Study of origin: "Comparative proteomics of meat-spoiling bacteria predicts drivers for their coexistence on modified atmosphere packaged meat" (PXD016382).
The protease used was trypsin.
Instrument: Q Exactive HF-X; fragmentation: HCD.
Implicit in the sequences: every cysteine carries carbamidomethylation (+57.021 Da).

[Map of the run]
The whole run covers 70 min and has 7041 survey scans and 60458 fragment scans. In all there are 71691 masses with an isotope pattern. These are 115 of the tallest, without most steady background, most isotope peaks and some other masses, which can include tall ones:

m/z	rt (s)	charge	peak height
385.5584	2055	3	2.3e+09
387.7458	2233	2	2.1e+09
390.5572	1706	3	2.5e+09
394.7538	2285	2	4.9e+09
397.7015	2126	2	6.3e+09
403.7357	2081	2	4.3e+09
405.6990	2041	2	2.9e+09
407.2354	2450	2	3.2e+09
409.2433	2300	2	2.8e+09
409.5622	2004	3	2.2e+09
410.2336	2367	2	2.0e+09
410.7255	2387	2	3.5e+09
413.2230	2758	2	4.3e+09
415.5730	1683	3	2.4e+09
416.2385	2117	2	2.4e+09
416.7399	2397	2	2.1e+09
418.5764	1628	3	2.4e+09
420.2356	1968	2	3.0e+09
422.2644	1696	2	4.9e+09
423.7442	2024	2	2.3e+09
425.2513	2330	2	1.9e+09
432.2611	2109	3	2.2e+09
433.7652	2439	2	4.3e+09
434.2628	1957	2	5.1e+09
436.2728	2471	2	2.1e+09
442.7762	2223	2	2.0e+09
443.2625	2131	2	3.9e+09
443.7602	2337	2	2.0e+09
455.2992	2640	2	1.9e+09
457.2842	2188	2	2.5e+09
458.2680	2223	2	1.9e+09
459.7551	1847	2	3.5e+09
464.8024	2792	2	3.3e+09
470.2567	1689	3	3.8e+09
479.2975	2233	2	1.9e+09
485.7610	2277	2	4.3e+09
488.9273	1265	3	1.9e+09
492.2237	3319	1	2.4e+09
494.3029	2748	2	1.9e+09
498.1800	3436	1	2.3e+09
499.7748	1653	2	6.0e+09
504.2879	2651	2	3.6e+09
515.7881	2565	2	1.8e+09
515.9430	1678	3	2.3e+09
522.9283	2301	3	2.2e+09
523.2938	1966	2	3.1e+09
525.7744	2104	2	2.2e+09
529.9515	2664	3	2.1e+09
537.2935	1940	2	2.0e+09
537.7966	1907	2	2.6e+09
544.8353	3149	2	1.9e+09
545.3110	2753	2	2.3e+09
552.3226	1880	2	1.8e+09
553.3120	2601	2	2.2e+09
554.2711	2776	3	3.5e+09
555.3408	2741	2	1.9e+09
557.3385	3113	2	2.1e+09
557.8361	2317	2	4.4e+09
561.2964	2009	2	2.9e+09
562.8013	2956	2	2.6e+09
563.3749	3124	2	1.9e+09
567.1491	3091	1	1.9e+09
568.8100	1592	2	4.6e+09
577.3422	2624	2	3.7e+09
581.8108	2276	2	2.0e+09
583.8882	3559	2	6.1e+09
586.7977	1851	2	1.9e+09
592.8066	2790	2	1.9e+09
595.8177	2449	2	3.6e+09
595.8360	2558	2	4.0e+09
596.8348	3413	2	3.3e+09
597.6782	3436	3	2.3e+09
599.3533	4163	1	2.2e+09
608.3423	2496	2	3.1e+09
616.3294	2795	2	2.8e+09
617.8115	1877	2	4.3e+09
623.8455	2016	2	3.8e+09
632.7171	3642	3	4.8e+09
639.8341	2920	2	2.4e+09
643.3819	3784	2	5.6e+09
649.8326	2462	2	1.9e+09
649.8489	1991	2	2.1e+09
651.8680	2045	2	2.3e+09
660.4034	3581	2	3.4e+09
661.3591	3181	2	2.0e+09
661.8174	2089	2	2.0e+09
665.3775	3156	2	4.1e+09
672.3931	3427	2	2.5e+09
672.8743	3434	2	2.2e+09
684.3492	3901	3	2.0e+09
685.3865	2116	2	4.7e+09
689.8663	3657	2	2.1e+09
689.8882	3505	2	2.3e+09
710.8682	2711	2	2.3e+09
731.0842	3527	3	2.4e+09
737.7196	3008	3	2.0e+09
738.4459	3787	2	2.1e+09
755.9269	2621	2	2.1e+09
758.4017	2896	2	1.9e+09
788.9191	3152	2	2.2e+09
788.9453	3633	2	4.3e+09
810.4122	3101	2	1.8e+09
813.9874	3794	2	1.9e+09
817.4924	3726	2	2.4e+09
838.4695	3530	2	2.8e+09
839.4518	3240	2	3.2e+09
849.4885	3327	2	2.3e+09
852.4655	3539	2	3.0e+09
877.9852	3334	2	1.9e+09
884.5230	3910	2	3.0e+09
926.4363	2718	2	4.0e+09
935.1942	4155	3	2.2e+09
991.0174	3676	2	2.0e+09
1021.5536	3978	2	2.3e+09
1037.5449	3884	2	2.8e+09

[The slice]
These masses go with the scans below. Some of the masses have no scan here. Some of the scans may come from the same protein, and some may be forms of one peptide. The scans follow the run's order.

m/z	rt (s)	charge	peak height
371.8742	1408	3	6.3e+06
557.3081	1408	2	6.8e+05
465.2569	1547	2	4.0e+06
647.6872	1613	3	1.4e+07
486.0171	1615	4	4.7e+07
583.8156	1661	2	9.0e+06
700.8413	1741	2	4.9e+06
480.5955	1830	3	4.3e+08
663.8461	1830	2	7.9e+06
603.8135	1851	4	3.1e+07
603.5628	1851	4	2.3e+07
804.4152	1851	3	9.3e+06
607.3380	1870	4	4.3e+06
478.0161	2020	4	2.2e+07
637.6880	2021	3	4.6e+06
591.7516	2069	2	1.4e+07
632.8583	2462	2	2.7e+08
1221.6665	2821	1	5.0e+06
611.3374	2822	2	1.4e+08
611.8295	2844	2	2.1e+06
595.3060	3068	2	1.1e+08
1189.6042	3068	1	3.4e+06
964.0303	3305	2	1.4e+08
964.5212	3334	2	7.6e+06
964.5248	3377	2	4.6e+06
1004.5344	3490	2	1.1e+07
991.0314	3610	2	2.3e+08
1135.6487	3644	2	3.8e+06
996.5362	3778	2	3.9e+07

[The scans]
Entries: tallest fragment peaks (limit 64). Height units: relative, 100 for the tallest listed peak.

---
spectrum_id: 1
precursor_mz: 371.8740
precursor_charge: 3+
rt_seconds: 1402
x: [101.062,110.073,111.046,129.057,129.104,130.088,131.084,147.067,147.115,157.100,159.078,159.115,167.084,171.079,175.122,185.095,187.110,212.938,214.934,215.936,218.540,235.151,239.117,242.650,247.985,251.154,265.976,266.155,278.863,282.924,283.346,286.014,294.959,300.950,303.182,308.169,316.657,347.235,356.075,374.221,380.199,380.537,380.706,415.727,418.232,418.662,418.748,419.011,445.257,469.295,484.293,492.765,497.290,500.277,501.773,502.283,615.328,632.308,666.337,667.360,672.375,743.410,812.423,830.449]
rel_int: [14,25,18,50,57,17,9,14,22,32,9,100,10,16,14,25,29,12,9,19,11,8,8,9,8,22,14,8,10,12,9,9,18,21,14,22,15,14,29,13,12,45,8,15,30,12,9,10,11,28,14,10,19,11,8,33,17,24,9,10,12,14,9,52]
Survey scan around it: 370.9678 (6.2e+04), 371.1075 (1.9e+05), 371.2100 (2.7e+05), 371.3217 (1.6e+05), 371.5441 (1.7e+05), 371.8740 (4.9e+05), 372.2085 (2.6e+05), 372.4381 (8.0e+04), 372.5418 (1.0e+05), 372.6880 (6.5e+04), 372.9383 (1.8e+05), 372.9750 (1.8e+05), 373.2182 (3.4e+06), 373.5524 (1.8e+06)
What each peak is:
- 147.12: y1
- 347.24: y3
- 484.29: y4
- 242.65: y4^2
- 672.38: y6
- 743.41: y7
- 830.45: y8
- 415.73: y8^2
- 185.10: b2
- 129.10: y1-H2O
- 130.09: y1-NH3
- 167.08: b2-H2O
- 266.16: b3-H2O
- 157.10: a2
- 110.07: imm. H
Putative peptide: PSVSASTHTVK
Certainty: 99%

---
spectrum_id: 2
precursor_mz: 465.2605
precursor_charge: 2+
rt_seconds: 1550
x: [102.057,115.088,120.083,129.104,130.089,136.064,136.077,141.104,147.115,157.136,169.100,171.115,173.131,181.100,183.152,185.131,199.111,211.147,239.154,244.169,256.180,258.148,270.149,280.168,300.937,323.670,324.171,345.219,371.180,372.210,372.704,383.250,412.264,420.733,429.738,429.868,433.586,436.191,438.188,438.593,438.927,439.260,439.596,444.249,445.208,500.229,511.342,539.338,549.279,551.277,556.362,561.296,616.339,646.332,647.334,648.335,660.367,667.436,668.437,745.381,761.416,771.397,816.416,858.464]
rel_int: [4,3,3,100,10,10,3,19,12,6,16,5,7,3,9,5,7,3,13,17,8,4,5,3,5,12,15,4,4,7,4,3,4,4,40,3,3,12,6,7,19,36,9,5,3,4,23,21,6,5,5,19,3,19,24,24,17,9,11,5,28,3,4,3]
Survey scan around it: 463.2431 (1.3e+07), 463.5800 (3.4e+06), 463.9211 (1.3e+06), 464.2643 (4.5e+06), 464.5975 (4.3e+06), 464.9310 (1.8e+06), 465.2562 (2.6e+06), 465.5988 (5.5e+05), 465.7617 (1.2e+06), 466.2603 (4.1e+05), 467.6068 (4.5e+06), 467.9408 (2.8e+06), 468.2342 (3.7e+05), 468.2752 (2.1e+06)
What each peak is:
- 147.12: y1
- 244.17: y2
- 345.22: y3
- 561.30: y5
- 660.37: y6
- 761.42: y7
- 858.46: y8
- 429.74: y8^2
- 169.10: b2
- 270.15: b3
- 129.10: y1-H2O
- 130.09: y1-NH3
- 372.21: y7-H2O^2
- 420.73: y8-H2O^2
- 141.10: a2
- 102.06: imm. E
Putative peptide: APTVSETPK
Certainty: 90%

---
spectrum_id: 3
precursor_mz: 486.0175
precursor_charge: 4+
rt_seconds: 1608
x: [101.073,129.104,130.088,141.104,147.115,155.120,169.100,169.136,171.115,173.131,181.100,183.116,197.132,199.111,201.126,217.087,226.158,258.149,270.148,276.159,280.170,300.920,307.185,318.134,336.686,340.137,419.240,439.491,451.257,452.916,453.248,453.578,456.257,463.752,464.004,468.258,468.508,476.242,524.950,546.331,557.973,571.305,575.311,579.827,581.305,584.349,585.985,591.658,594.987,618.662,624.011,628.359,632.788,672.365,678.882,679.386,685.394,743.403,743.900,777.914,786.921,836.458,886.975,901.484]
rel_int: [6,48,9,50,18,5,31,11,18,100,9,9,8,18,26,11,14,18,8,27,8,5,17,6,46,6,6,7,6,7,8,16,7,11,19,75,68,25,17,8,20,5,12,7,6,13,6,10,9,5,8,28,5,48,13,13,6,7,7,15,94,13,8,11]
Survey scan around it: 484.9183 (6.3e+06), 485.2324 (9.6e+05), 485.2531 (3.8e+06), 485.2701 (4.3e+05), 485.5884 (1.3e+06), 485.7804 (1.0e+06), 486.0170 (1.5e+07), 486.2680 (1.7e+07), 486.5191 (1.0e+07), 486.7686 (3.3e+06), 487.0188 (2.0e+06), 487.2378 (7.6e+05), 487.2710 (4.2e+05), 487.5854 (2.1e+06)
Against scan 2, this peptide measures about 1011.53 Da heavier. Recurring here: that scan's b2, b3 and y1.
What each peak is:
- 147.12: y1
- 276.16: y2
- 476.24: y4
- 575.31: y5
- 672.37: y6
- 336.69: y6^2
- 451.26: y8^2
- 579.83: y10^2
- 628.36: y11^2
- 419.24: y11^3
- 678.88: y12^2
- 743.40: y13^2
- 786.92: y14^2
- 524.95: y14^3
- 836.46: y15^2
- 557.97: y15^3
- 886.98: y16^2
- 591.66: y16^3
- 624.01: y17^3
- 468.26: y17^4
- 169.10: b2
- 270.15: b3
- 129.10: y1-H2O
- 130.09: y1-NH3
- 258.15: y2-H2O
- 777.91: y14-H2O^2
- 141.10: a2
- 169.14: int. PV-CO
- 171.12: int. VA
- 173.13: int. TV-CO
- 181.10: int. PT-H2O
- 183.12: int. TV-H2O
- 197.13: int. PV
- 199.11: int. PT
- 201.13: int. TV
- 217.09: int. SE
- 226.16: int. PK
- 318.13: int. SET
- 584.35: int. PKETK
- 468.51: y17^4 M+1
- 679.39: y12^2 M+1
- 743.90: y13^2 M+1
Putative peptide: APTVSETPKETKPVAEEK
Certainty: 99%

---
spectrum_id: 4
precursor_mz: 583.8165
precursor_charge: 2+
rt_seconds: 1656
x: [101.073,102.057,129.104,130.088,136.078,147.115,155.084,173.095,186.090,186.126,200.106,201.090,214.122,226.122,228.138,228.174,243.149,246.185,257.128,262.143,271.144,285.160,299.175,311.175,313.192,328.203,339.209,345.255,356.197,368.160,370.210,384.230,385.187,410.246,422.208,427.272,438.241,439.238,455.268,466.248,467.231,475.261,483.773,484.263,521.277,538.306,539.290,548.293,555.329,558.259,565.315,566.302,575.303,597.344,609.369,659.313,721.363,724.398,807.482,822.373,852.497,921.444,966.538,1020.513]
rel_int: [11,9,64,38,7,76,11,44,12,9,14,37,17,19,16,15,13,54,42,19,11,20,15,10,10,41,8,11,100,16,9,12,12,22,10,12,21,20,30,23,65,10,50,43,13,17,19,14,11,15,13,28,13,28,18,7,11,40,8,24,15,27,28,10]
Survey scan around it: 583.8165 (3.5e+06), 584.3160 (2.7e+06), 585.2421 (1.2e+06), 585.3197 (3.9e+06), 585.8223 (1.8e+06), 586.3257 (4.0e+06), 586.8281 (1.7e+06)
What each peak is:
- 147.12: y1
- 246.19: y2
- 345.26: y3
- 609.37: y5
- 724.40: y6
- 852.50: y7
- 966.54: y8
- 483.77: y8^2
- 548.29: y9^2
- 201.09: b2
- 558.26: b5
- 659.31: b6
- 822.37: b7
- 921.44: b8
- 1020.51: b9
- 129.10: y1-H2O
- 130.09: y1-NH3
- 228.17: y2-H2O
- 475.26: y8-NH3^2
- 539.29: y9-H2O^2
- 173.10: a2
- 575.30: parent-NH3^2
- 102.06: imm. E
- 136.08: imm. Y
Putative peptide: AENKDTYVVK
Certainty: 99%

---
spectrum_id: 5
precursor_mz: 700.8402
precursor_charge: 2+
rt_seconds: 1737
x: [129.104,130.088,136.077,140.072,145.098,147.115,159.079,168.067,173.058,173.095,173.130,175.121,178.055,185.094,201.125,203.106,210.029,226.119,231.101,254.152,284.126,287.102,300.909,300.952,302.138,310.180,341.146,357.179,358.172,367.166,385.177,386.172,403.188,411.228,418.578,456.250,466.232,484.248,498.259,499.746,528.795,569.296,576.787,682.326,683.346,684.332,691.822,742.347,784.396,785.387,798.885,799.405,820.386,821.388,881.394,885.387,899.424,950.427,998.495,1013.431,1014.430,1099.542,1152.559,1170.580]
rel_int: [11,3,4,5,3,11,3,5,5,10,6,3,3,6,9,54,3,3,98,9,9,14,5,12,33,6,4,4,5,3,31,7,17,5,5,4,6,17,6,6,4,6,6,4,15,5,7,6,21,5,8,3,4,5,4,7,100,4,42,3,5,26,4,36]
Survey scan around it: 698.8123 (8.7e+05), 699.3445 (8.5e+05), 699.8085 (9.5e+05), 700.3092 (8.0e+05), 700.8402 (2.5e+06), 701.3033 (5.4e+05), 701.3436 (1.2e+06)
What each peak is:
- 147.12: y1
- 310.18: y2
- 411.23: y3
- 498.26: y4
- 569.30: y5
- 683.35: y6
- 784.40: y7
- 899.42: y8
- 998.50: y9
- 499.75: y9^2
- 1099.54: y10
- 1170.58: y11
- 231.10: b2
- 302.14: b3
- 403.19: b4
- 129.10: y1-H2O
- 130.09: y1-NH3
- 1152.56: y11-H2O
- 576.79: y11-H2O^2
- 284.13: b3-H2O
- 385.18: b4-H2O
- 484.25: b5-H2O
- 203.11: a2
- 145.10: int. AT-CO
- 159.08: int. AS
- 173.10: int. AT
- 173.13: int. TV-CO
- 201.13: int. TV
- 136.08: imm. Y
Putative peptide: TEATVN[+0.9840]TNASTYK
Certainty: 95%

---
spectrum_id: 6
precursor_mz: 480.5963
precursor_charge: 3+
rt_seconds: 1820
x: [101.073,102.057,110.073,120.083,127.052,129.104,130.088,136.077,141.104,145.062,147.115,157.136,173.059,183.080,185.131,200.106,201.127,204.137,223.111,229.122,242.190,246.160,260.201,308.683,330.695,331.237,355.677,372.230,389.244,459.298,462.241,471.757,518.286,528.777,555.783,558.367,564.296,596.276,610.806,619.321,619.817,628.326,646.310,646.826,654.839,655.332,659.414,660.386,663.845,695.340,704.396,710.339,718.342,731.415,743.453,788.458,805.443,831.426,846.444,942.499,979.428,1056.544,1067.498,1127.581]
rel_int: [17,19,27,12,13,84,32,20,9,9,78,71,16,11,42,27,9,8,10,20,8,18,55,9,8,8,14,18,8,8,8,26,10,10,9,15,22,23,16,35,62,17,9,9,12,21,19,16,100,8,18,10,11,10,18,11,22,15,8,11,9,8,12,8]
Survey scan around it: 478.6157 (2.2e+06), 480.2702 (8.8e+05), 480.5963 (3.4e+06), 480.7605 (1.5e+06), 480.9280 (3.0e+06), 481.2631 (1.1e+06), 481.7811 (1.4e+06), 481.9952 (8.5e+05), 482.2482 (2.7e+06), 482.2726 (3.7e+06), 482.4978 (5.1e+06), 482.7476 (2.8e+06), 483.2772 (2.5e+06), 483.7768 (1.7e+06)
What each peak is:
- 147.12: y1
- 260.20: y2
- 389.24: y3
- 518.29: y4
- 704.40: y6
- 805.44: y7
- 942.50: y8
- 471.76: y8^2
- 1056.54: y9
- 528.78: y9^2
- 1127.58: y10
- 564.30: y10^2
- 628.33: y11^2
- 663.85: y12^2
- 185.13: b2
- 129.10: y1-H2O
- 130.09: y1-NH3
- 242.19: y2-H2O
- 555.78: y10-NH3^2
- 619.32: y11-H2O^2
- 619.82: y11-NH3^2
- 654.84: y12-H2O^2
- 655.33: y12-NH3^2
- 157.14: a2
- 200.11: int. AQ
- 201.13: int. VE-CO
- 229.12: int. VE
- 101.07: imm. Q
- 102.06: imm. E
- 110.07: imm. H
Putative peptide: IAQANHTSVEELK
Certainty: 99%

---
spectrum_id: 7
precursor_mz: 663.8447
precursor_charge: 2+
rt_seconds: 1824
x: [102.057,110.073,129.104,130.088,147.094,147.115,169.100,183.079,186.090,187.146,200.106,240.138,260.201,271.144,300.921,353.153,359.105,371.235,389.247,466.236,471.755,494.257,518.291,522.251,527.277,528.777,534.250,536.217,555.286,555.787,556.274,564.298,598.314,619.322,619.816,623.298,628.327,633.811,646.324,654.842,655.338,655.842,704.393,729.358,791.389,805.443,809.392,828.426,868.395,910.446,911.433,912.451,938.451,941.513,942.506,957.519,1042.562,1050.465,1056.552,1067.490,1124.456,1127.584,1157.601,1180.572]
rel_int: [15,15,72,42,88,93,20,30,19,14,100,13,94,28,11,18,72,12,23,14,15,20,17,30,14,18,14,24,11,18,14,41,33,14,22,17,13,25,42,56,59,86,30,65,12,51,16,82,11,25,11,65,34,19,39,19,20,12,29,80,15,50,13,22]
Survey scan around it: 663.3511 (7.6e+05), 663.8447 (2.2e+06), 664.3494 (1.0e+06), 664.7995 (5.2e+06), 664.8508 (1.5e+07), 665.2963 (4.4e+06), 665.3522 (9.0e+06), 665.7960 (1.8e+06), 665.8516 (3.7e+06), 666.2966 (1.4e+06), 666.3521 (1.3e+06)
Compared with scan 6, the neutral mass is about 113.09 Da lighter. The two peak together, so the shorter may have broken off the longer in the ion source. Shared peaks include that scan's y7, y8, y8^2, y9, y9^2, y10, y10^2 and y11^2.
What each peak is:
- 147.12: y1
- 260.20: y2
- 389.25: y3
- 518.29: y4
- 704.39: y6
- 805.44: y7
- 942.51: y8
- 471.76: y8^2
- 1056.55: y9
- 528.78: y9^2
- 1127.58: y10
- 564.30: y10^2
- 628.33: y11^2
- 200.11: b2
- 271.14: b3
- 522.25: b5
- 623.30: b6
- 938.45: b9
- 1067.49: b10
- 534.25: b10^2
- 1180.57: b11
- 129.10: y1-H2O
- 130.09: y1-NH3
- 371.24: y3-H2O
- 555.29: y10-H2O^2
- 555.79: y10-NH3^2
- 619.32: y11-H2O^2
- 619.82: y11-NH3^2
- 183.08: b2-NH3
- 791.39: b8-H2O
- 1050.47: b10-NH3
- 494.26: a5
- 910.45: a9
- 654.84: parent-H2O^2
- 655.34: parent-NH3^2
- 186.09: int. AN
- 102.06: imm. E
- 110.07: imm. H
- 655.84: parent-NH3^2 M+1
Putative peptide: AQANHTSVEELK
Certainty: 99%

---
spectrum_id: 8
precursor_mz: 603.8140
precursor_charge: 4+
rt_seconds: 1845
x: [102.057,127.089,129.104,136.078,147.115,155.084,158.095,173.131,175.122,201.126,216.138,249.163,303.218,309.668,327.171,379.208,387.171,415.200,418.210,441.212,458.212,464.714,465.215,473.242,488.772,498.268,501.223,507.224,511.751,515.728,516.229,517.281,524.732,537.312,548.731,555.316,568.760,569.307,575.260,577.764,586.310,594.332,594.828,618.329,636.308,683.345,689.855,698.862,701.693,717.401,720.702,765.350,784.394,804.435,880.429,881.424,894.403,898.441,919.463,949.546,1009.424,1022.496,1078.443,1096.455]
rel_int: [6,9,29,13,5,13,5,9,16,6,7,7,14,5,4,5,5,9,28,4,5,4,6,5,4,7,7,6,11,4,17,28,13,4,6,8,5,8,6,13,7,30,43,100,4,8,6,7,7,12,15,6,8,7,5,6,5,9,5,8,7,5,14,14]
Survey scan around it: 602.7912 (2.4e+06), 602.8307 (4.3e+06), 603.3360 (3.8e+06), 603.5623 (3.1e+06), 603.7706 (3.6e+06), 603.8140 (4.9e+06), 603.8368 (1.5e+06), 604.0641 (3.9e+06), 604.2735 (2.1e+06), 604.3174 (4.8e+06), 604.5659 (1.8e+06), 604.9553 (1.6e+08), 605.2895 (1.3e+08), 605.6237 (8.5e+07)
What each peak is:
- 147.12: y1
- 569.31: y5
- 683.35: y6
- 784.39: y7
- 898.44: y8
- 555.32: b5
- 129.10: y1-H2O
- 880.43: y8-H2O
- 441.21: y8-NH3^2
- 537.31: b5-H2O
- 698.86: b13-H2O^2
- 102.06: a1
- 136.08: imm. Y
- 881.42: y8-H2O M+1
Putative peptide: ETKPVAEEKTEATVNTNASTYK picked at isotope +1
Certainty: 60%

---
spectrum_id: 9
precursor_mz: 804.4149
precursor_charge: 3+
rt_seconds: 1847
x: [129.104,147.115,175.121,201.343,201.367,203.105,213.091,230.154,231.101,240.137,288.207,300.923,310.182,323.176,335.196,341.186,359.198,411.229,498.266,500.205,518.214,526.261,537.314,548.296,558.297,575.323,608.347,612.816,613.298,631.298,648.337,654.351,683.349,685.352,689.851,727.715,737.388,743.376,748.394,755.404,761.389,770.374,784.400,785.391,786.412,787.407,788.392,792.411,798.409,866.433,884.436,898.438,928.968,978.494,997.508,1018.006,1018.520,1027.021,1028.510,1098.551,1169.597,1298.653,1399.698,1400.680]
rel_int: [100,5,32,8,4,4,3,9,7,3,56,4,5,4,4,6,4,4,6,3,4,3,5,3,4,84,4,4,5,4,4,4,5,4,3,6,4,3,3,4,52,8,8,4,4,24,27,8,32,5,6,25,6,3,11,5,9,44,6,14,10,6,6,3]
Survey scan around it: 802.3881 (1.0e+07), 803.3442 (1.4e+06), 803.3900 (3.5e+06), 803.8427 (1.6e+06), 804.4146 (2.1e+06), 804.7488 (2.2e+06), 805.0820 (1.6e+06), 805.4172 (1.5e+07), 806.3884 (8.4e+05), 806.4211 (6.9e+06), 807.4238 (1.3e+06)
Against scan 5, the neutral mass is about 1010.56 Da heavier. Recurring here: scan 5's y1, y2, y3, y4, y6 and y7.
What each peak is:
- 147.12: y1
- 310.18: y2
- 411.23: y3
- 498.27: y4
- 683.35: y6
- 784.40: y7
- 898.44: y8
- 997.51: y9
- 1098.55: y10
- 1169.60: y11
- 1298.65: y12
- 1399.70: y13
- 928.97: y17^2
- 978.49: y18^2
- 1027.02: y19^2
- 727.72: y20^3
- 231.10: b2
- 359.20: b3
- 755.40: b7
- 129.10: y1-H2O
- 1018.01: y19-H2O^2
- 1018.52: y19-NH3^2
- 213.09: b2-H2O
- 341.19: b3-H2O
- 537.31: b5-H2O
- 608.35: b6-H2O
- 737.39: b7-H2O
- 866.43: b8-H2O
- 548.30: b10-H2O^2
- 612.82: b11-H2O^2
- 648.34: b12-H2O^2
- 748.39: b14-H2O^2
- 203.11: a2
- 798.41: parent-H2O^3
- 526.26: int. PVAEE
- 654.35: int. PVAEEK
Putative peptide: ETKPVAEEKTEATVNTNASTYK
Certainty: 99%

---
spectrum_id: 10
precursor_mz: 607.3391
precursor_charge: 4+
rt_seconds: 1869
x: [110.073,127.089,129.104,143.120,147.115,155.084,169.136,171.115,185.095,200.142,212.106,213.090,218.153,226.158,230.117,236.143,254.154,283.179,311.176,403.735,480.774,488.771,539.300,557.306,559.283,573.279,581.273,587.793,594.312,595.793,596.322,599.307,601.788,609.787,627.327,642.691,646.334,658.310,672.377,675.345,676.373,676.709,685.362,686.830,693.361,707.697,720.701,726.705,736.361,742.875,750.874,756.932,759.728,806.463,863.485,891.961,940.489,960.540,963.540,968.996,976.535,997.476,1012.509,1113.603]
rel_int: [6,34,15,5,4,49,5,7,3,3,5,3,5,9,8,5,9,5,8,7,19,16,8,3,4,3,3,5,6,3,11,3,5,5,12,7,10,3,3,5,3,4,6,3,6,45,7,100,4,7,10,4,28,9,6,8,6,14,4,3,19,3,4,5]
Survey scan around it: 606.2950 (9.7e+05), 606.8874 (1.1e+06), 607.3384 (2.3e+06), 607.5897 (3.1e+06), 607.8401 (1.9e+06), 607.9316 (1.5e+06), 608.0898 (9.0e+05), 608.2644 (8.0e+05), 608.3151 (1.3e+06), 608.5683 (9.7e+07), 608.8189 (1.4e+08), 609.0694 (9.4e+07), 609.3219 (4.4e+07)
What each peak is:
- 147.12: y1
- 672.38: y6
- 1113.60: y11
- 557.31: y11^2
- 756.93: y15^2
- 963.54: y19^2
- 642.69: y19^3
- 676.37: y20^3
- 171.12: b2
- 685.36: b7
- 129.10: y1-H2O
- 254.15: b3-H2O
- 143.12: a2
- 110.07: imm. H
- 676.71: y20^3 M+1
Putative peptide: VATQTPSTQTVAKPSVSASTHTVK
Certainty: 90%

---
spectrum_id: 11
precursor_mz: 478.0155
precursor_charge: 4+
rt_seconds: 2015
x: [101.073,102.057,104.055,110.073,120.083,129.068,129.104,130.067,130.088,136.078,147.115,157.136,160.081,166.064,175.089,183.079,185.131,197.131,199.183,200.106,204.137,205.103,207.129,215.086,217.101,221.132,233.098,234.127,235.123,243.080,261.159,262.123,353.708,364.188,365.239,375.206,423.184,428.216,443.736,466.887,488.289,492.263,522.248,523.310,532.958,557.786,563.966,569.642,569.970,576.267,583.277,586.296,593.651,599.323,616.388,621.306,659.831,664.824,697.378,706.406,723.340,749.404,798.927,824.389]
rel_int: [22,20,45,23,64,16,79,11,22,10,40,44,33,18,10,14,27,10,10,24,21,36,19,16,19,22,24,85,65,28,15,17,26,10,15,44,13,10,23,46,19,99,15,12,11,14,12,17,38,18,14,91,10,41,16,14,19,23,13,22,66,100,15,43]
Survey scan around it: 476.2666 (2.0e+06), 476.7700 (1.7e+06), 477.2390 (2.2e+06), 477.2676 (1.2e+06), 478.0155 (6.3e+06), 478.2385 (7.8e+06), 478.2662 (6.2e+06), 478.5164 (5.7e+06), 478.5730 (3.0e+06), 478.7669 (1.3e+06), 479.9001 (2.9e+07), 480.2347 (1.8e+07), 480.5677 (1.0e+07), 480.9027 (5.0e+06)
Against scan 6, this peptide measures about 469.27 Da heavier. The peaks in common include scan 6's b2 and y1. Moved by the same mass, divided by the ion's charge: scan 6's y10^2 to 798.93 (y14^2 here).
What each peak is:
- 147.12: y1
- 261.16: y2
- 488.29: y4
- 616.39: y5
- 365.24: y6^2
- 798.93: y14^2
- 532.96: y14^3
- 599.32: y16^3
- 185.13: b2
- 129.10: y1-H2O
- 130.09: y1-NH3
- 157.14: a2
- 101.07: imm. Q
- 102.06: imm. E
- 110.07: imm. H
Putative peptide: IAQANHTSVEELKNINK
Certainty: 99%

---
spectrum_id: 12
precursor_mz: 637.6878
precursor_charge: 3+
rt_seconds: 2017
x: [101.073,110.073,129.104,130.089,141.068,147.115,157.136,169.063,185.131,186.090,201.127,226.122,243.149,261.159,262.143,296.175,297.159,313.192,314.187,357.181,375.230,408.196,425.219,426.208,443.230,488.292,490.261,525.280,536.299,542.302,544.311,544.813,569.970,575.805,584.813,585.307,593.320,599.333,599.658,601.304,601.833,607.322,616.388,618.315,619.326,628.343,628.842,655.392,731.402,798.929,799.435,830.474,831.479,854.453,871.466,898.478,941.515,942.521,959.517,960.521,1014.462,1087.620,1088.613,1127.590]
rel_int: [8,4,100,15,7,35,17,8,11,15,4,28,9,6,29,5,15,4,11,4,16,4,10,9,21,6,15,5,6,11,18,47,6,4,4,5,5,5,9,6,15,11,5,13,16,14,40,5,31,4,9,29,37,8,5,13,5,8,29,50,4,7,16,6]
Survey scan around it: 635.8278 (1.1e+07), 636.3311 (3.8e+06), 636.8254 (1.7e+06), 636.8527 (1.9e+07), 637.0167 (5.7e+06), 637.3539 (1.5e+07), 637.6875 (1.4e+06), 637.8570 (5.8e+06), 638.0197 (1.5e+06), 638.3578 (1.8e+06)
What each peak is:
- 147.12: y1
- 261.16: y2
- 488.29: y4
- 616.39: y5
- 798.93: y14^2
- 898.48: y16^2
- 185.13: b2
- 313.19: b3
- 129.10: y1-H2O
- 130.09: y1-NH3
- 243.15: y2-H2O
- 854.45: y15-NH3^2
- 618.32: b6-NH3
- 157.14: a2
- 101.07: imm. Q
- 110.07: imm. H
- 799.44: y14^2 M+1
Putative peptide: IAQANHTSVEELKNINK picked at isotope +2
Certainty: 90%

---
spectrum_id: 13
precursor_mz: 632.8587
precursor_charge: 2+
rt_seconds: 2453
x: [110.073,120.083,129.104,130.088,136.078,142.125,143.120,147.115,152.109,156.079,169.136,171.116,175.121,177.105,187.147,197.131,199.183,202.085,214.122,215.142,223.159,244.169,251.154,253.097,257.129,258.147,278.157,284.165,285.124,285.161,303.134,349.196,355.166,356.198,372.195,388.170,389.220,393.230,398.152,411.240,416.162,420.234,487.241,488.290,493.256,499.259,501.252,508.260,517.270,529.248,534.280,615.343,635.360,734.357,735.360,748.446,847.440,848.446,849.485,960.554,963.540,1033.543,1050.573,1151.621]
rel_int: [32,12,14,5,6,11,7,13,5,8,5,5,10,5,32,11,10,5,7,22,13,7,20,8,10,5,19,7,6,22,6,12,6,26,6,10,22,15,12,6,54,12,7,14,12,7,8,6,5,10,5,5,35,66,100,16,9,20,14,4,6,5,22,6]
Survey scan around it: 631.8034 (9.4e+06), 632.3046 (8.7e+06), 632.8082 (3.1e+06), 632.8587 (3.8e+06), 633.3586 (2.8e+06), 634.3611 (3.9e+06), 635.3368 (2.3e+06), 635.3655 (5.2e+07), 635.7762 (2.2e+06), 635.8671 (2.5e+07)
What each peak is:
- 147.12: y1
- 389.22: y3
- 488.29: y4
- 635.36: y5
- 748.45: y6
- 963.54: y8
- 1050.57: y9
- 1151.62: y10
- 215.14: b2
- 517.27: b5
- 129.10: y1-H2O
- 130.09: y1-NH3
- 258.15: y2-NH3
- 372.20: y3-NH3
- 1033.54: y9-NH3
- 197.13: b2-H2O
- 284.17: b3-H2O
- 499.26: b5-H2O
- 187.15: a2
- 285.12: int. TSN-H2O
- 303.13: int. TSN
- 120.08: imm. F
Putative peptide: LTSNTIFVNQK
Certainty: 99%
Looks chimeric with: YDHLPEDAFR (2+, m/z 631.80): y1 175.12, y3 393.23, b3 416.16, y4 508.26, b4 529.25, y6 734.36, y7 847.44

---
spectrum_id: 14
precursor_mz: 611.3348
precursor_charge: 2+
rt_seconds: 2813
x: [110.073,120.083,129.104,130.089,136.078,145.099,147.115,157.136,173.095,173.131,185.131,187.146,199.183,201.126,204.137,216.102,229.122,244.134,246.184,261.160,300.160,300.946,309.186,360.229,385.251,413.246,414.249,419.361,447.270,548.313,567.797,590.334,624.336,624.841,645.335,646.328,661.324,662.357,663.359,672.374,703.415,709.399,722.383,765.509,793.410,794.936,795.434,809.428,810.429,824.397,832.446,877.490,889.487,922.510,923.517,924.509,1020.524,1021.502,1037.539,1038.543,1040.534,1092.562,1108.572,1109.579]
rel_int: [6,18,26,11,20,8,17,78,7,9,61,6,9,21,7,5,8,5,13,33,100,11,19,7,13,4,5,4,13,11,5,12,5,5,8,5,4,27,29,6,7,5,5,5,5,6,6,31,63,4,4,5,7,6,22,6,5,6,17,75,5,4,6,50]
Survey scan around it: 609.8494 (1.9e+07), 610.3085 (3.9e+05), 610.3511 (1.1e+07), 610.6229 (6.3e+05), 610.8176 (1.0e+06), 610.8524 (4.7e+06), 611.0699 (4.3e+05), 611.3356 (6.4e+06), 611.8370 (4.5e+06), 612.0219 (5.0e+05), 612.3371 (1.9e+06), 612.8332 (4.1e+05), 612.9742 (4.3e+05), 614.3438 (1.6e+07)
What each peak is:
- 147.12: y1
- 261.16: y2
- 360.23: y3
- 548.31: y5
- 662.36: y6
- 809.43: y7
- 922.51: y8
- 1037.54: y9
- 1108.57: y10
- 185.13: b2
- 300.16: b3
- 413.25: b4
- 129.10: y1-H2O
- 130.09: y1-NH3
- 244.13: y2-NH3
- 645.34: y6-NH3
- 1020.52: y9-NH3
- 157.14: a2
- 385.25: a4
- 201.13: int. DL-CO
- 216.10: int. NT
- 229.12: int. DL
- 120.08: imm. F
Putative peptide: IADLFNTSVNK
Certainty: 99%

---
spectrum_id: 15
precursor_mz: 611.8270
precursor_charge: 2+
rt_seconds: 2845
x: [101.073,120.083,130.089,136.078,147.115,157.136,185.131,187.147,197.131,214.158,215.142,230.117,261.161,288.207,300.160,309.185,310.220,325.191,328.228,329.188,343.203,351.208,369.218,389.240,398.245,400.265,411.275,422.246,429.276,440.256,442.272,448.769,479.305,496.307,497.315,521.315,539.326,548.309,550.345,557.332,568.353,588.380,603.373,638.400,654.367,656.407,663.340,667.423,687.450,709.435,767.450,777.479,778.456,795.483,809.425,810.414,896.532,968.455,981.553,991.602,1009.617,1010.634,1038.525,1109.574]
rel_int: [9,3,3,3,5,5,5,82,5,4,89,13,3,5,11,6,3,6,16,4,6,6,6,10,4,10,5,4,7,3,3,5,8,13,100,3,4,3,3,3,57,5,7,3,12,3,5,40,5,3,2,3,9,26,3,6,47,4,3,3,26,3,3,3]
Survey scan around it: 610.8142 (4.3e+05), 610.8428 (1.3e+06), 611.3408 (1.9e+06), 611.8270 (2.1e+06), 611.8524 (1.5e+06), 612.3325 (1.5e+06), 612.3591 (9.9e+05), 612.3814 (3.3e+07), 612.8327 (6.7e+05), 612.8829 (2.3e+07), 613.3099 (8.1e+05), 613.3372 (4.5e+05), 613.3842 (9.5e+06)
Compared with scan 14, this peptide measures about 0.98 Da heavier. Recurring here: that scan's b2, b3, y1, y2 and y5. Moved by the same mass: that scan's y6 to 663.34, y7 to 810.41, y9 to 1038.53.
What each peak is:
- 147.12: y1
- 261.16: y2
- 548.31: y5
- 663.34: y6
- 810.41: y7
- 1038.53: y9
- 185.13: b2
- 300.16: b3
- 130.09: y1-NH3
- 343.20: y3-NH3
- 157.14: a2
- 120.08: imm. F
Putative peptide: IADLFN[+0.9840]TSVNK
Certainty: 80%

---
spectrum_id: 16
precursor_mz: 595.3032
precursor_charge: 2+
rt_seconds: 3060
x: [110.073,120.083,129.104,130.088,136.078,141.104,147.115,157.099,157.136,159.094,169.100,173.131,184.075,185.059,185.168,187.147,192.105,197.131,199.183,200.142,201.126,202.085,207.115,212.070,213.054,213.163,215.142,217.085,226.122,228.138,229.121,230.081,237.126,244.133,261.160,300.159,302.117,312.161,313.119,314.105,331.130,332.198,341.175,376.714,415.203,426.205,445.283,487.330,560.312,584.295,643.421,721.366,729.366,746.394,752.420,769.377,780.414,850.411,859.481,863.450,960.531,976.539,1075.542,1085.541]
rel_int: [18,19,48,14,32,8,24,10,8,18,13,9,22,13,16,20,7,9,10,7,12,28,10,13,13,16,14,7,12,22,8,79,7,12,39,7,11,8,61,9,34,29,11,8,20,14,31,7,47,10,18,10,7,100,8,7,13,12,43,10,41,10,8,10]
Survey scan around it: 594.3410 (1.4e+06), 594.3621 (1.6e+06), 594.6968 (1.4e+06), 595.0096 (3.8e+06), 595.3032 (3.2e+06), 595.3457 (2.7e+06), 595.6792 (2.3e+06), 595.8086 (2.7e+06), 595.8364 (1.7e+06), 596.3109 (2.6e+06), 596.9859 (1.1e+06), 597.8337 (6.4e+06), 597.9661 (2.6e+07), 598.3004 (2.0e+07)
What each peak is:
- 147.12: y1
- 261.16: y2
- 332.20: y3
- 445.28: y4
- 560.31: y5
- 746.39: y6
- 859.48: y7
- 960.53: y8
- 230.08: b2
- 331.13: b3
- 129.10: y1-H2O
- 130.09: y1-NH3
- 244.13: y2-NH3
- 729.37: y6-NH3
- 212.07: b2-H2O
- 213.05: b2-NH3
- 313.12: b3-H2O
- 314.11: b3-NH3
- 426.21: b4-H2O
- 202.09: a2
- 187.15: int. TL-CO
- 197.13: int. TL-H2O
- 201.13: int. DL-CO
- 215.14: int. TL
- 217.09: int. DT
- 229.12: int. DL
- 300.16: int. DLA
- 302.12: int. WD
- 415.20: int. LWD
- 159.09: imm. W
Putative peptide: NDTLWDLANK
Certainty: 99%

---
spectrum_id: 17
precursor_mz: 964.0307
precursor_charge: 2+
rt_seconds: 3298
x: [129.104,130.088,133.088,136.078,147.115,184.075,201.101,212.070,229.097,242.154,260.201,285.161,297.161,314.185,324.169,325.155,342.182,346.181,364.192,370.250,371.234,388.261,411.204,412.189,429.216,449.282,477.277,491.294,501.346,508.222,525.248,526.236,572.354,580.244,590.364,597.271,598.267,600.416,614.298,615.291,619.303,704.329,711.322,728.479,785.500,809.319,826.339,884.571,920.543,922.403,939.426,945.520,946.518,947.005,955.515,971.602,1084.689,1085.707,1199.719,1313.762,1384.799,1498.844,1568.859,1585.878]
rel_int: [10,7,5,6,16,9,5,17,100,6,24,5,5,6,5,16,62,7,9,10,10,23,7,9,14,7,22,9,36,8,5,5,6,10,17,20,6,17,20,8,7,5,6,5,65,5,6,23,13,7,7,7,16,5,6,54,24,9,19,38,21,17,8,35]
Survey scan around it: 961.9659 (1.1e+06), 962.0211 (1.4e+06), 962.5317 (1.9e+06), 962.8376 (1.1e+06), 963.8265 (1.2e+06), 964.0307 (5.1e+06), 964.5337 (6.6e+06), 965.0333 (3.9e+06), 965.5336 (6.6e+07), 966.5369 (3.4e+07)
What each peak is:
- 147.12: y1
- 260.20: y2
- 388.26: y3
- 501.35: y4
- 600.42: y5
- 728.48: y6
- 785.50: y7
- 884.57: y8
- 971.60: y9
- 1084.69: y10
- 1199.72: y11
- 1313.76: y12
- 1384.80: y13
- 1498.84: y14
- 1585.88: y15
- 229.10: b2
- 342.18: b3
- 429.22: b4
- 614.30: b6
- 129.10: y1-H2O
- 130.09: y1-NH3
- 370.25: y3-H2O
- 371.23: y3-NH3
- 1568.86: y15-NH3
- 212.07: b2-NH3
- 324.17: b3-H2O
- 325.16: b3-NH3
- 411.20: b4-H2O
- 412.19: b4-NH3
- 525.25: b5-H2O
- 526.24: b5-NH3
- 597.27: b6-NH3
- 711.32: b7-NH3
- 826.34: b8-NH3
- 939.43: b9-NH3
- 201.10: a2
- 314.19: a3
- 955.52: parent-NH3^2
- 242.15: int. LQ
- 285.16: int. VGQ
Putative peptide: NNLSNANDLSVGQVLQLK
Certainty: 99%

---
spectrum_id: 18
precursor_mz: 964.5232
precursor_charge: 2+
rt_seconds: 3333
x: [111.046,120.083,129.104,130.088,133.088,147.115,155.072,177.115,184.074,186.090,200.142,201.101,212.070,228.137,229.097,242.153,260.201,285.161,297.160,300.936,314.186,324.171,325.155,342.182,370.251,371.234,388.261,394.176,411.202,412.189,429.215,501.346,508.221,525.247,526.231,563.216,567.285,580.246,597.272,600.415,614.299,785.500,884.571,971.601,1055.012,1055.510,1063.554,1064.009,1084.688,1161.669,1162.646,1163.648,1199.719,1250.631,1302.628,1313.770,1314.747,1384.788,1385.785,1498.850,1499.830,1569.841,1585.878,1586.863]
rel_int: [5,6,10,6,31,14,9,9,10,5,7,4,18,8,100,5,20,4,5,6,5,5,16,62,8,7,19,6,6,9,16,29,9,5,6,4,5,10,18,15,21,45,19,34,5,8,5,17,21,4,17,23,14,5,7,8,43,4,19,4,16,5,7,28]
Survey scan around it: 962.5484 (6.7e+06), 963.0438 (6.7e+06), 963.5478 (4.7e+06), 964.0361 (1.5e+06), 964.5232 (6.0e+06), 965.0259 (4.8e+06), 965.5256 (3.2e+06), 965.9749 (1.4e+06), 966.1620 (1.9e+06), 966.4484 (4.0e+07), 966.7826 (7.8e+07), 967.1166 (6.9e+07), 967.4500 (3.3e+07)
Against scan 17, this peptide measures about 0.98 Da heavier. Recurring here: scan 17's y3, y4, y5, y7, y8, y9, y10 and y11. Shifted by that mass: that scan's y12 to 1314.75, y13 to 1385.79, y14 to 1499.83, y15 to 1586.86.
What each peak is:
- 147.12: y1
- 260.20: y2
- 388.26: y3
- 501.35: y4
- 600.42: y5
- 785.50: y7
- 884.57: y8
- 971.60: y9
- 1084.69: y10
- 1199.72: y11
- 1314.75: y12
- 1385.79: y13
- 1499.83: y14
- 1586.86: y15
- 229.10: b2
- 342.18: b3
- 429.22: b4
- 614.30: b6
- 129.10: y1-H2O
- 130.09: y1-NH3
- 370.25: y3-H2O
- 371.23: y3-NH3
- 1569.84: y15-NH3
- 212.07: b2-NH3
- 324.17: b3-H2O
- 325.16: b3-NH3
- 411.20: b4-H2O
- 412.19: b4-NH3
- 525.25: b5-H2O
- 526.23: b5-NH3
- 597.27: b6-NH3
- 201.10: a2
- 314.19: a3
- 186.09: int. NA
- 200.14: int. NL-CO
- 228.14: int. NL
- 242.15: int. LQ
- 285.16: int. VGQ
Putative peptide: NNLSNAN[+0.9840]DLSVGQVLQLK
Certainty: 99%

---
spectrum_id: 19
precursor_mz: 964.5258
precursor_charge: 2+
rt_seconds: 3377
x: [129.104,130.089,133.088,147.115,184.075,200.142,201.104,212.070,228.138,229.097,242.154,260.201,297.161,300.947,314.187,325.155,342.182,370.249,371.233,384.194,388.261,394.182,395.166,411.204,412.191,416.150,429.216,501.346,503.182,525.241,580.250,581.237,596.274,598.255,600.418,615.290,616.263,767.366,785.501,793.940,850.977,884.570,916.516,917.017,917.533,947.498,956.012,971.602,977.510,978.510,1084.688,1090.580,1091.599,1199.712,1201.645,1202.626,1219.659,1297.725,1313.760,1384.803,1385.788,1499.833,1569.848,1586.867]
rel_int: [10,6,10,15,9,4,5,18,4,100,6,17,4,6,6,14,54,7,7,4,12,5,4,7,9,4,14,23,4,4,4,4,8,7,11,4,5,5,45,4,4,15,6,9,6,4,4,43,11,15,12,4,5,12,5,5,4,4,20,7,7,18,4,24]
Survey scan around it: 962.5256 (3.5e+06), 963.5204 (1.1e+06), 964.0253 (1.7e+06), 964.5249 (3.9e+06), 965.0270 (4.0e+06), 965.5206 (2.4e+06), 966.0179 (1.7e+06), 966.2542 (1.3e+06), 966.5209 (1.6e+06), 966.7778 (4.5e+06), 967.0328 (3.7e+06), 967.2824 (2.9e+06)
The same precursor as scan 18. A modification may sit on another residue here, which would move the fragments between the two sites. The peaks in common include scan 18's y5, y7, y8, y9, y10, y11, y14 and y15.
What each peak is:
- 147.12: y1
- 260.20: y2
- 388.26: y3
- 501.35: y4
- 600.42: y5
- 785.50: y7
- 884.57: y8
- 971.60: y9
- 1084.69: y10
- 1199.71: y11
- 1313.76: y12
- 1384.80: y13
- 1499.83: y14
- 1586.87: y15
- 793.94: y15^2
- 229.10: b2
- 342.18: b3
- 429.22: b4
- 129.10: y1-H2O
- 130.09: y1-NH3
- 370.25: y3-H2O
- 371.23: y3-NH3
- 1569.85: y15-NH3
- 212.07: b2-NH3
- 325.16: b3-NH3
- 411.20: b4-H2O
- 412.19: b4-NH3
- 598.26: b6-NH3
- 201.10: a2
- 314.19: a3
- 956.01: parent-NH3^2
- 200.14: int. NL-CO
- 228.14: int. NL
- 242.15: int. LQ
- 416.15: int. N[+0.9840]AND
Putative peptide: NNLSN[+0.9840]ANDLSVGQVLQLK
Certainty: 80%

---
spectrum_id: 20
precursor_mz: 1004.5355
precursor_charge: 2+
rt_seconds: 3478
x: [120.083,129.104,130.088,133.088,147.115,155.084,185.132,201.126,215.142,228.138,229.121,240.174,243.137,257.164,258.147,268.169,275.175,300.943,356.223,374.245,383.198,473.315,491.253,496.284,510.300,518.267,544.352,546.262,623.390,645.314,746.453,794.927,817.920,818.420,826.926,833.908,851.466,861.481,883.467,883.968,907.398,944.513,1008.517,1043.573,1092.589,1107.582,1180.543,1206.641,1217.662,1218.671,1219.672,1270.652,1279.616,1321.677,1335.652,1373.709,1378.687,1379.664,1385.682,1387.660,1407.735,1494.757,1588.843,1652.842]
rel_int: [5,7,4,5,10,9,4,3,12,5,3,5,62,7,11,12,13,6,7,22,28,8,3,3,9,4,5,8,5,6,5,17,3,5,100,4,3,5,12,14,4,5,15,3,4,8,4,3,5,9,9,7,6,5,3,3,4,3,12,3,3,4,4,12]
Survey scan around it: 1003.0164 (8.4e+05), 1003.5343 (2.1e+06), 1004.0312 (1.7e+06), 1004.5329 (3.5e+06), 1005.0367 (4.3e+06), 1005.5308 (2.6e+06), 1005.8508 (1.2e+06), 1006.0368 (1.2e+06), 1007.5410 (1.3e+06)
What each peak is:
- 147.12: y1
- 275.18: y2
- 374.25: y3
- 473.32: y4
- 544.35: y5
- 746.45: y7
- 861.48: y8
- 1008.52: y9
- 1107.58: y10
- 1270.65: y11
- 1385.68: y12
- 1652.84: y15
- 826.93: y15^2
- 883.47: y16^2
- 243.14: b2
- 356.22: b3
- 510.30: b5
- 623.39: b6
- 129.10: y1-H2O
- 130.09: y1-NH3
- 257.16: y2-H2O
- 258.15: y2-NH3
- 944.51: y9-CH4SO
- 1321.68: y12-CH4SO
- 1588.84: y15-CH4SO
- 794.93: y15-CH4SO^2
- 817.92: y15-H2O^2
- 851.47: y16-CH4SO^2
- 215.14: a2
- 155.08: int. PG
- 201.13: int. ID-CO
- 228.14: int. VQ
- 229.12: int. ID
- 268.17: int. IPG
- 383.20: int. PGID
- 546.26: int. PGIDY
- 818.42: y15-H2O^2 M+1
- 883.97: y16^2 M+1
Putative peptide: LEIPGIDYVM[+15.9949]DTTAVVQK
Certainty: 99%

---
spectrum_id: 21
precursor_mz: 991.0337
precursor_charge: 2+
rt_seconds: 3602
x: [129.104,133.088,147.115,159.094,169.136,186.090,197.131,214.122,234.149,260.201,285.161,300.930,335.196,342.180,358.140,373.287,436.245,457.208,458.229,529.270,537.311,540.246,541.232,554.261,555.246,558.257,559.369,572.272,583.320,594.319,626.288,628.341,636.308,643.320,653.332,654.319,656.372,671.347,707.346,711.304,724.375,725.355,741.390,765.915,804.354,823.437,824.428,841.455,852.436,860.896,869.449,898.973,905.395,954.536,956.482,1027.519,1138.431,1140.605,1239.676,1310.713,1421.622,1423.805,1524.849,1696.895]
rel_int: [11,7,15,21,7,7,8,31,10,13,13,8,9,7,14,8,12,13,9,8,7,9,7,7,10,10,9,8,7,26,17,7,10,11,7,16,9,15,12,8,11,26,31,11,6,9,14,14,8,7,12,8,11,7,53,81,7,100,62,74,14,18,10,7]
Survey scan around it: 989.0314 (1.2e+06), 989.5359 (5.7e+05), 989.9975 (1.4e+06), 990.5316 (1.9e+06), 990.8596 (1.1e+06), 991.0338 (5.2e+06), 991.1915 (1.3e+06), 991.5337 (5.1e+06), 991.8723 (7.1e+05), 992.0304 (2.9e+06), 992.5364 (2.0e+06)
What each peak is:
- 147.12: y1
- 234.15: y2
- 335.20: y3
- 436.25: y4
- 594.32: y6
- 741.39: y7
- 869.45: y8
- 956.48: y9
- 1027.52: y10
- 1140.61: y11
- 1239.68: y12
- 1310.71: y13
- 1423.81: y14
- 1524.85: y15
- 1696.90: y17
- 214.12: b2
- 285.16: b3
- 342.18: b4
- 457.21: b5
- 558.26: b6
- 671.35: b7
- 841.46: b9
- 954.54: b10
- 129.10: y1-H2O
- 540.25: b6-H2O
- 541.23: b6-NH3
- 653.33: b7-H2O
- 654.32: b7-NH3
- 724.38: b8-H2O
- 725.36: b8-NH3
- 823.44: b9-H2O
- 824.43: b9-NH3
- 186.09: int. NA
- 358.14: int. NAGD
Putative peptide: VNAGDTLAVIASQFGTTTSK
Certainty: 99%

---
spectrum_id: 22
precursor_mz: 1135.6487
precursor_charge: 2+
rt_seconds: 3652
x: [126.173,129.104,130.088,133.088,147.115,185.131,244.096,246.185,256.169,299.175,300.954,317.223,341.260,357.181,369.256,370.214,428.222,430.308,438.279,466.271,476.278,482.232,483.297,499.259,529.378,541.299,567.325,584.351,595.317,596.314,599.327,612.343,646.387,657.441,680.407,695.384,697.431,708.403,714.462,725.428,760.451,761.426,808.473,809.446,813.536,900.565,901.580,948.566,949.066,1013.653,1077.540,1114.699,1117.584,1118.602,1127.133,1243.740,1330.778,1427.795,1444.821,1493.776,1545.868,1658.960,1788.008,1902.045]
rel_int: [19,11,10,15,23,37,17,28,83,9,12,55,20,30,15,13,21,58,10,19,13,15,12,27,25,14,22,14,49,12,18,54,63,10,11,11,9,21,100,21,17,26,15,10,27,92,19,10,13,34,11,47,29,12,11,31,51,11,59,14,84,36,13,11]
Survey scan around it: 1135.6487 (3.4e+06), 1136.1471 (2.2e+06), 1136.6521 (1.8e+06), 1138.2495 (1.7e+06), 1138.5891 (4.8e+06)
What each peak is:
- 147.12: y1
- 246.19: y2
- 317.22: y3
- 430.31: y4
- 529.38: y5
- 657.44: y6
- 714.46: y7
- 813.54: y8
- 900.57: y9
- 1013.65: y10
- 1114.70: y11
- 1243.74: y12
- 1330.78: y13
- 1444.82: y14
- 1545.87: y15
- 1658.96: y16
- 1788.01: y17
- 1902.05: y18
- 185.13: b2
- 256.17: b3
- 369.26: b4
- 483.30: b5
- 612.34: b6
- 725.43: b7
- 129.10: y1-H2O
- 130.09: y1-NH3
- 697.43: y7-NH3
- 1427.80: y14-NH3
- 466.27: b5-NH3
- 595.32: b6-NH3
- 708.40: b7-NH3
- 808.47: b8-H2O
- 809.45: b8-NH3
- 341.26: a4
- 584.35: a6
- 1127.13: parent-NH3^2
- 244.10: int. NE
- 299.18: int. ALN
- 357.18: int. LNE
- 370.21: int. AALN
- 428.22: int. ALNE
Putative peptide: IAALNELTNSETLSVGQVLAVK
Certainty: 99%

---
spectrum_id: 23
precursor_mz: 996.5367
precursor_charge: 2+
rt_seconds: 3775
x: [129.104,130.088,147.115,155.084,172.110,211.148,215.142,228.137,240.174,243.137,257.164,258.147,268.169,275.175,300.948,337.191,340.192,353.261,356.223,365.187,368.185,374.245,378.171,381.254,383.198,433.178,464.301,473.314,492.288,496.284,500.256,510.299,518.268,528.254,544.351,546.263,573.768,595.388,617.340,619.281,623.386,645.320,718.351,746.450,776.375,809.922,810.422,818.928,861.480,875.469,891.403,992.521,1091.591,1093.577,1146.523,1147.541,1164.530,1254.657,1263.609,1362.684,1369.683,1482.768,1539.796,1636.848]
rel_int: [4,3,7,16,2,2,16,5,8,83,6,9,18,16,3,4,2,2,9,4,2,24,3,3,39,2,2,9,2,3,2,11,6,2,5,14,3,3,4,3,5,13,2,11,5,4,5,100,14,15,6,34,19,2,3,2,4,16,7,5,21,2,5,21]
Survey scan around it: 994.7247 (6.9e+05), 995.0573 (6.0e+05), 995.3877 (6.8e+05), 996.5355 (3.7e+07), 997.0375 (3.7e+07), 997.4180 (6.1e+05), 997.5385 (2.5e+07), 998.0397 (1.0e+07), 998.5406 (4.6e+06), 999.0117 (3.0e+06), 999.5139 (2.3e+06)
Compared with scan 20, the neutral mass is about 16.00 Da lighter. Recurring here: scan 20's b6, y1, y2, y3, y4, y5, y7 and y8. Moved by the same mass: scan 20's y9 to 992.52, y10 to 1091.59, y11 to 1254.66, y12 to 1369.68, y15 to 1636.85.
What each peak is:
- 147.12: y1
- 275.18: y2
- 374.25: y3
- 473.31: y4
- 544.35: y5
- 746.45: y7
- 861.48: y8
- 992.52: y9
- 1091.59: y10
- 1254.66: y11
- 1369.68: y12
- 1482.77: y13
- 1539.80: y14
- 1636.85: y15
- 818.93: y15^2
- 875.47: y16^2
- 243.14: b2
- 356.22: b3
- 510.30: b5
- 623.39: b6
- 129.10: y1-H2O
- 130.09: y1-NH3
- 257.16: y2-H2O
- 258.15: y2-NH3
- 809.92: y15-H2O^2
- 492.29: b5-H2O
- 215.14: a2
- 595.39: a6
- 155.08: int. PG
- 211.15: int. IP
- 228.14: int. VQ
- 268.17: int. IPG
- 340.19: int. EIP
- 378.17: int. DYV
- 381.25: int. IPGI
- 383.20: int. PGID
- 546.26: int. PGIDY
- 810.42: y15-H2O^2 M+1
Putative peptide: LEIPGIDYVMDTTAVVQK
Certainty: 99%

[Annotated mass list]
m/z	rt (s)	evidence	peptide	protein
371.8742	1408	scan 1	PSVSASTHTVK	Endopeptidase p60 (A0A1D2L2U8)
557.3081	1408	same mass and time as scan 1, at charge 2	PSVSASTHTVK	Endopeptidase p60 (A0A1D2L2U8)
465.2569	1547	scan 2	APTVSETPK	Endopeptidase p60 (A0A1D2L2U8)
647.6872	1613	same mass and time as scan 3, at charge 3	APTVSETPKETKPVAEEK	Endopeptidase p60 (A0A1D2L2U8)
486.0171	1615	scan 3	APTVSETPKETKPVAEEK	Endopeptidase p60 (A0A1D2L2U8)
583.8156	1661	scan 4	AENKDTYVVK	Endopeptidase p60 (A0A1D2L2U8)
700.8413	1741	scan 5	TEATVN[+0.9840]TNASTYK	Endopeptidase p60 (A0A1D2L2U8)
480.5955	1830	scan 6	IAQANHTSVEELK	Endopeptidase p60 (A0A1D2L2U8)
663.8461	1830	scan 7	AQANHTSVEELK	Endopeptidase p60 (A0A1D2L2U8)
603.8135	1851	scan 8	ETKPVAEEKTEATVNTNASTYK picked at isotope +1 (uncertain)	Endopeptidase p60 (A0A1D2L2U8), if the peptide is right
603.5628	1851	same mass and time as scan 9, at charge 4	ETKPVAEEKTEATVNTNASTYK	Endopeptidase p60 (A0A1D2L2U8)
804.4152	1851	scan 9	ETKPVAEEKTEATVNTNASTYK	Endopeptidase p60 (A0A1D2L2U8)
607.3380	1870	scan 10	VATQTPSTQTVAKPSVSASTHTVK	Endopeptidase p60 (A0A1D2L2U8)
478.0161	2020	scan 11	IAQANHTSVEELKNINK	Endopeptidase p60 (A0A1D2L2U8)
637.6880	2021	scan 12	IAQANHTSVEELKNINK picked at isotope +2	Endopeptidase p60 (A0A1D2L2U8)
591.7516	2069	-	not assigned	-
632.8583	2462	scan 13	LTSNTIFVNQK	Endopeptidase p60 (A0A1D2L2U8)
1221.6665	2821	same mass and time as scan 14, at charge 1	IADLFNTSVNK	Endopeptidase p60 (A0A1D2L2U8)
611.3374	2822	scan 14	IADLFNTSVNK	Endopeptidase p60 (A0A1D2L2U8)
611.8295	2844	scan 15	IADLFN[+0.9840]TSVNK (uncertain)	Endopeptidase p60 (A0A1D2L2U8), if the peptide is right
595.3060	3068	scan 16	NDTLWDLANK	Endopeptidase p60 (A0A1D2L2U8)
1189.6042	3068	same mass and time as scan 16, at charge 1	NDTLWDLANK	Endopeptidase p60 (A0A1D2L2U8)
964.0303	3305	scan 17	NNLSNANDLSVGQVLQLK	Endopeptidase p60 (A0A1D2L2U8)
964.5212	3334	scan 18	NNLSNAN[+0.9840]DLSVGQVLQLK	Endopeptidase p60 (A0A1D2L2U8)
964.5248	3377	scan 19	NNLSN[+0.9840]ANDLSVGQVLQLK (uncertain)	Endopeptidase p60 (A0A1D2L2U8), if the peptide is right
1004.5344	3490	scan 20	LEIPGIDYVM[+15.9949]DTTAVVQK	Endopeptidase p60 (A0A1D2L2U8)
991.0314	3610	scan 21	VNAGDTLAVIASQFGTTTSK	Endopeptidase p60 (A0A1D2L2U8)
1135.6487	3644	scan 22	IAALNELTNSETLSVGQVLAVK	Endopeptidase p60 (A0A1D2L2U8)
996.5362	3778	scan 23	LEIPGIDYVMDTTAVVQK	Endopeptidase p60 (A0A1D2L2U8)

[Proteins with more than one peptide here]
- Scans 1, 2, 3, 4, 5, 6, 7, 9, 10, 11, 12, 13, 14, 16, 17, 18, 20, 21, 22 and 23: 17 peptides of Endopeptidase p60 (CNY62_03815, A0A1D2L2U8). These scans cover residues 35-44, 72-81, 89-134, 245-277, 282-332, 371-394 and 417-434 of its 593 residues. Scans 8, 15 and 19 may belong here too.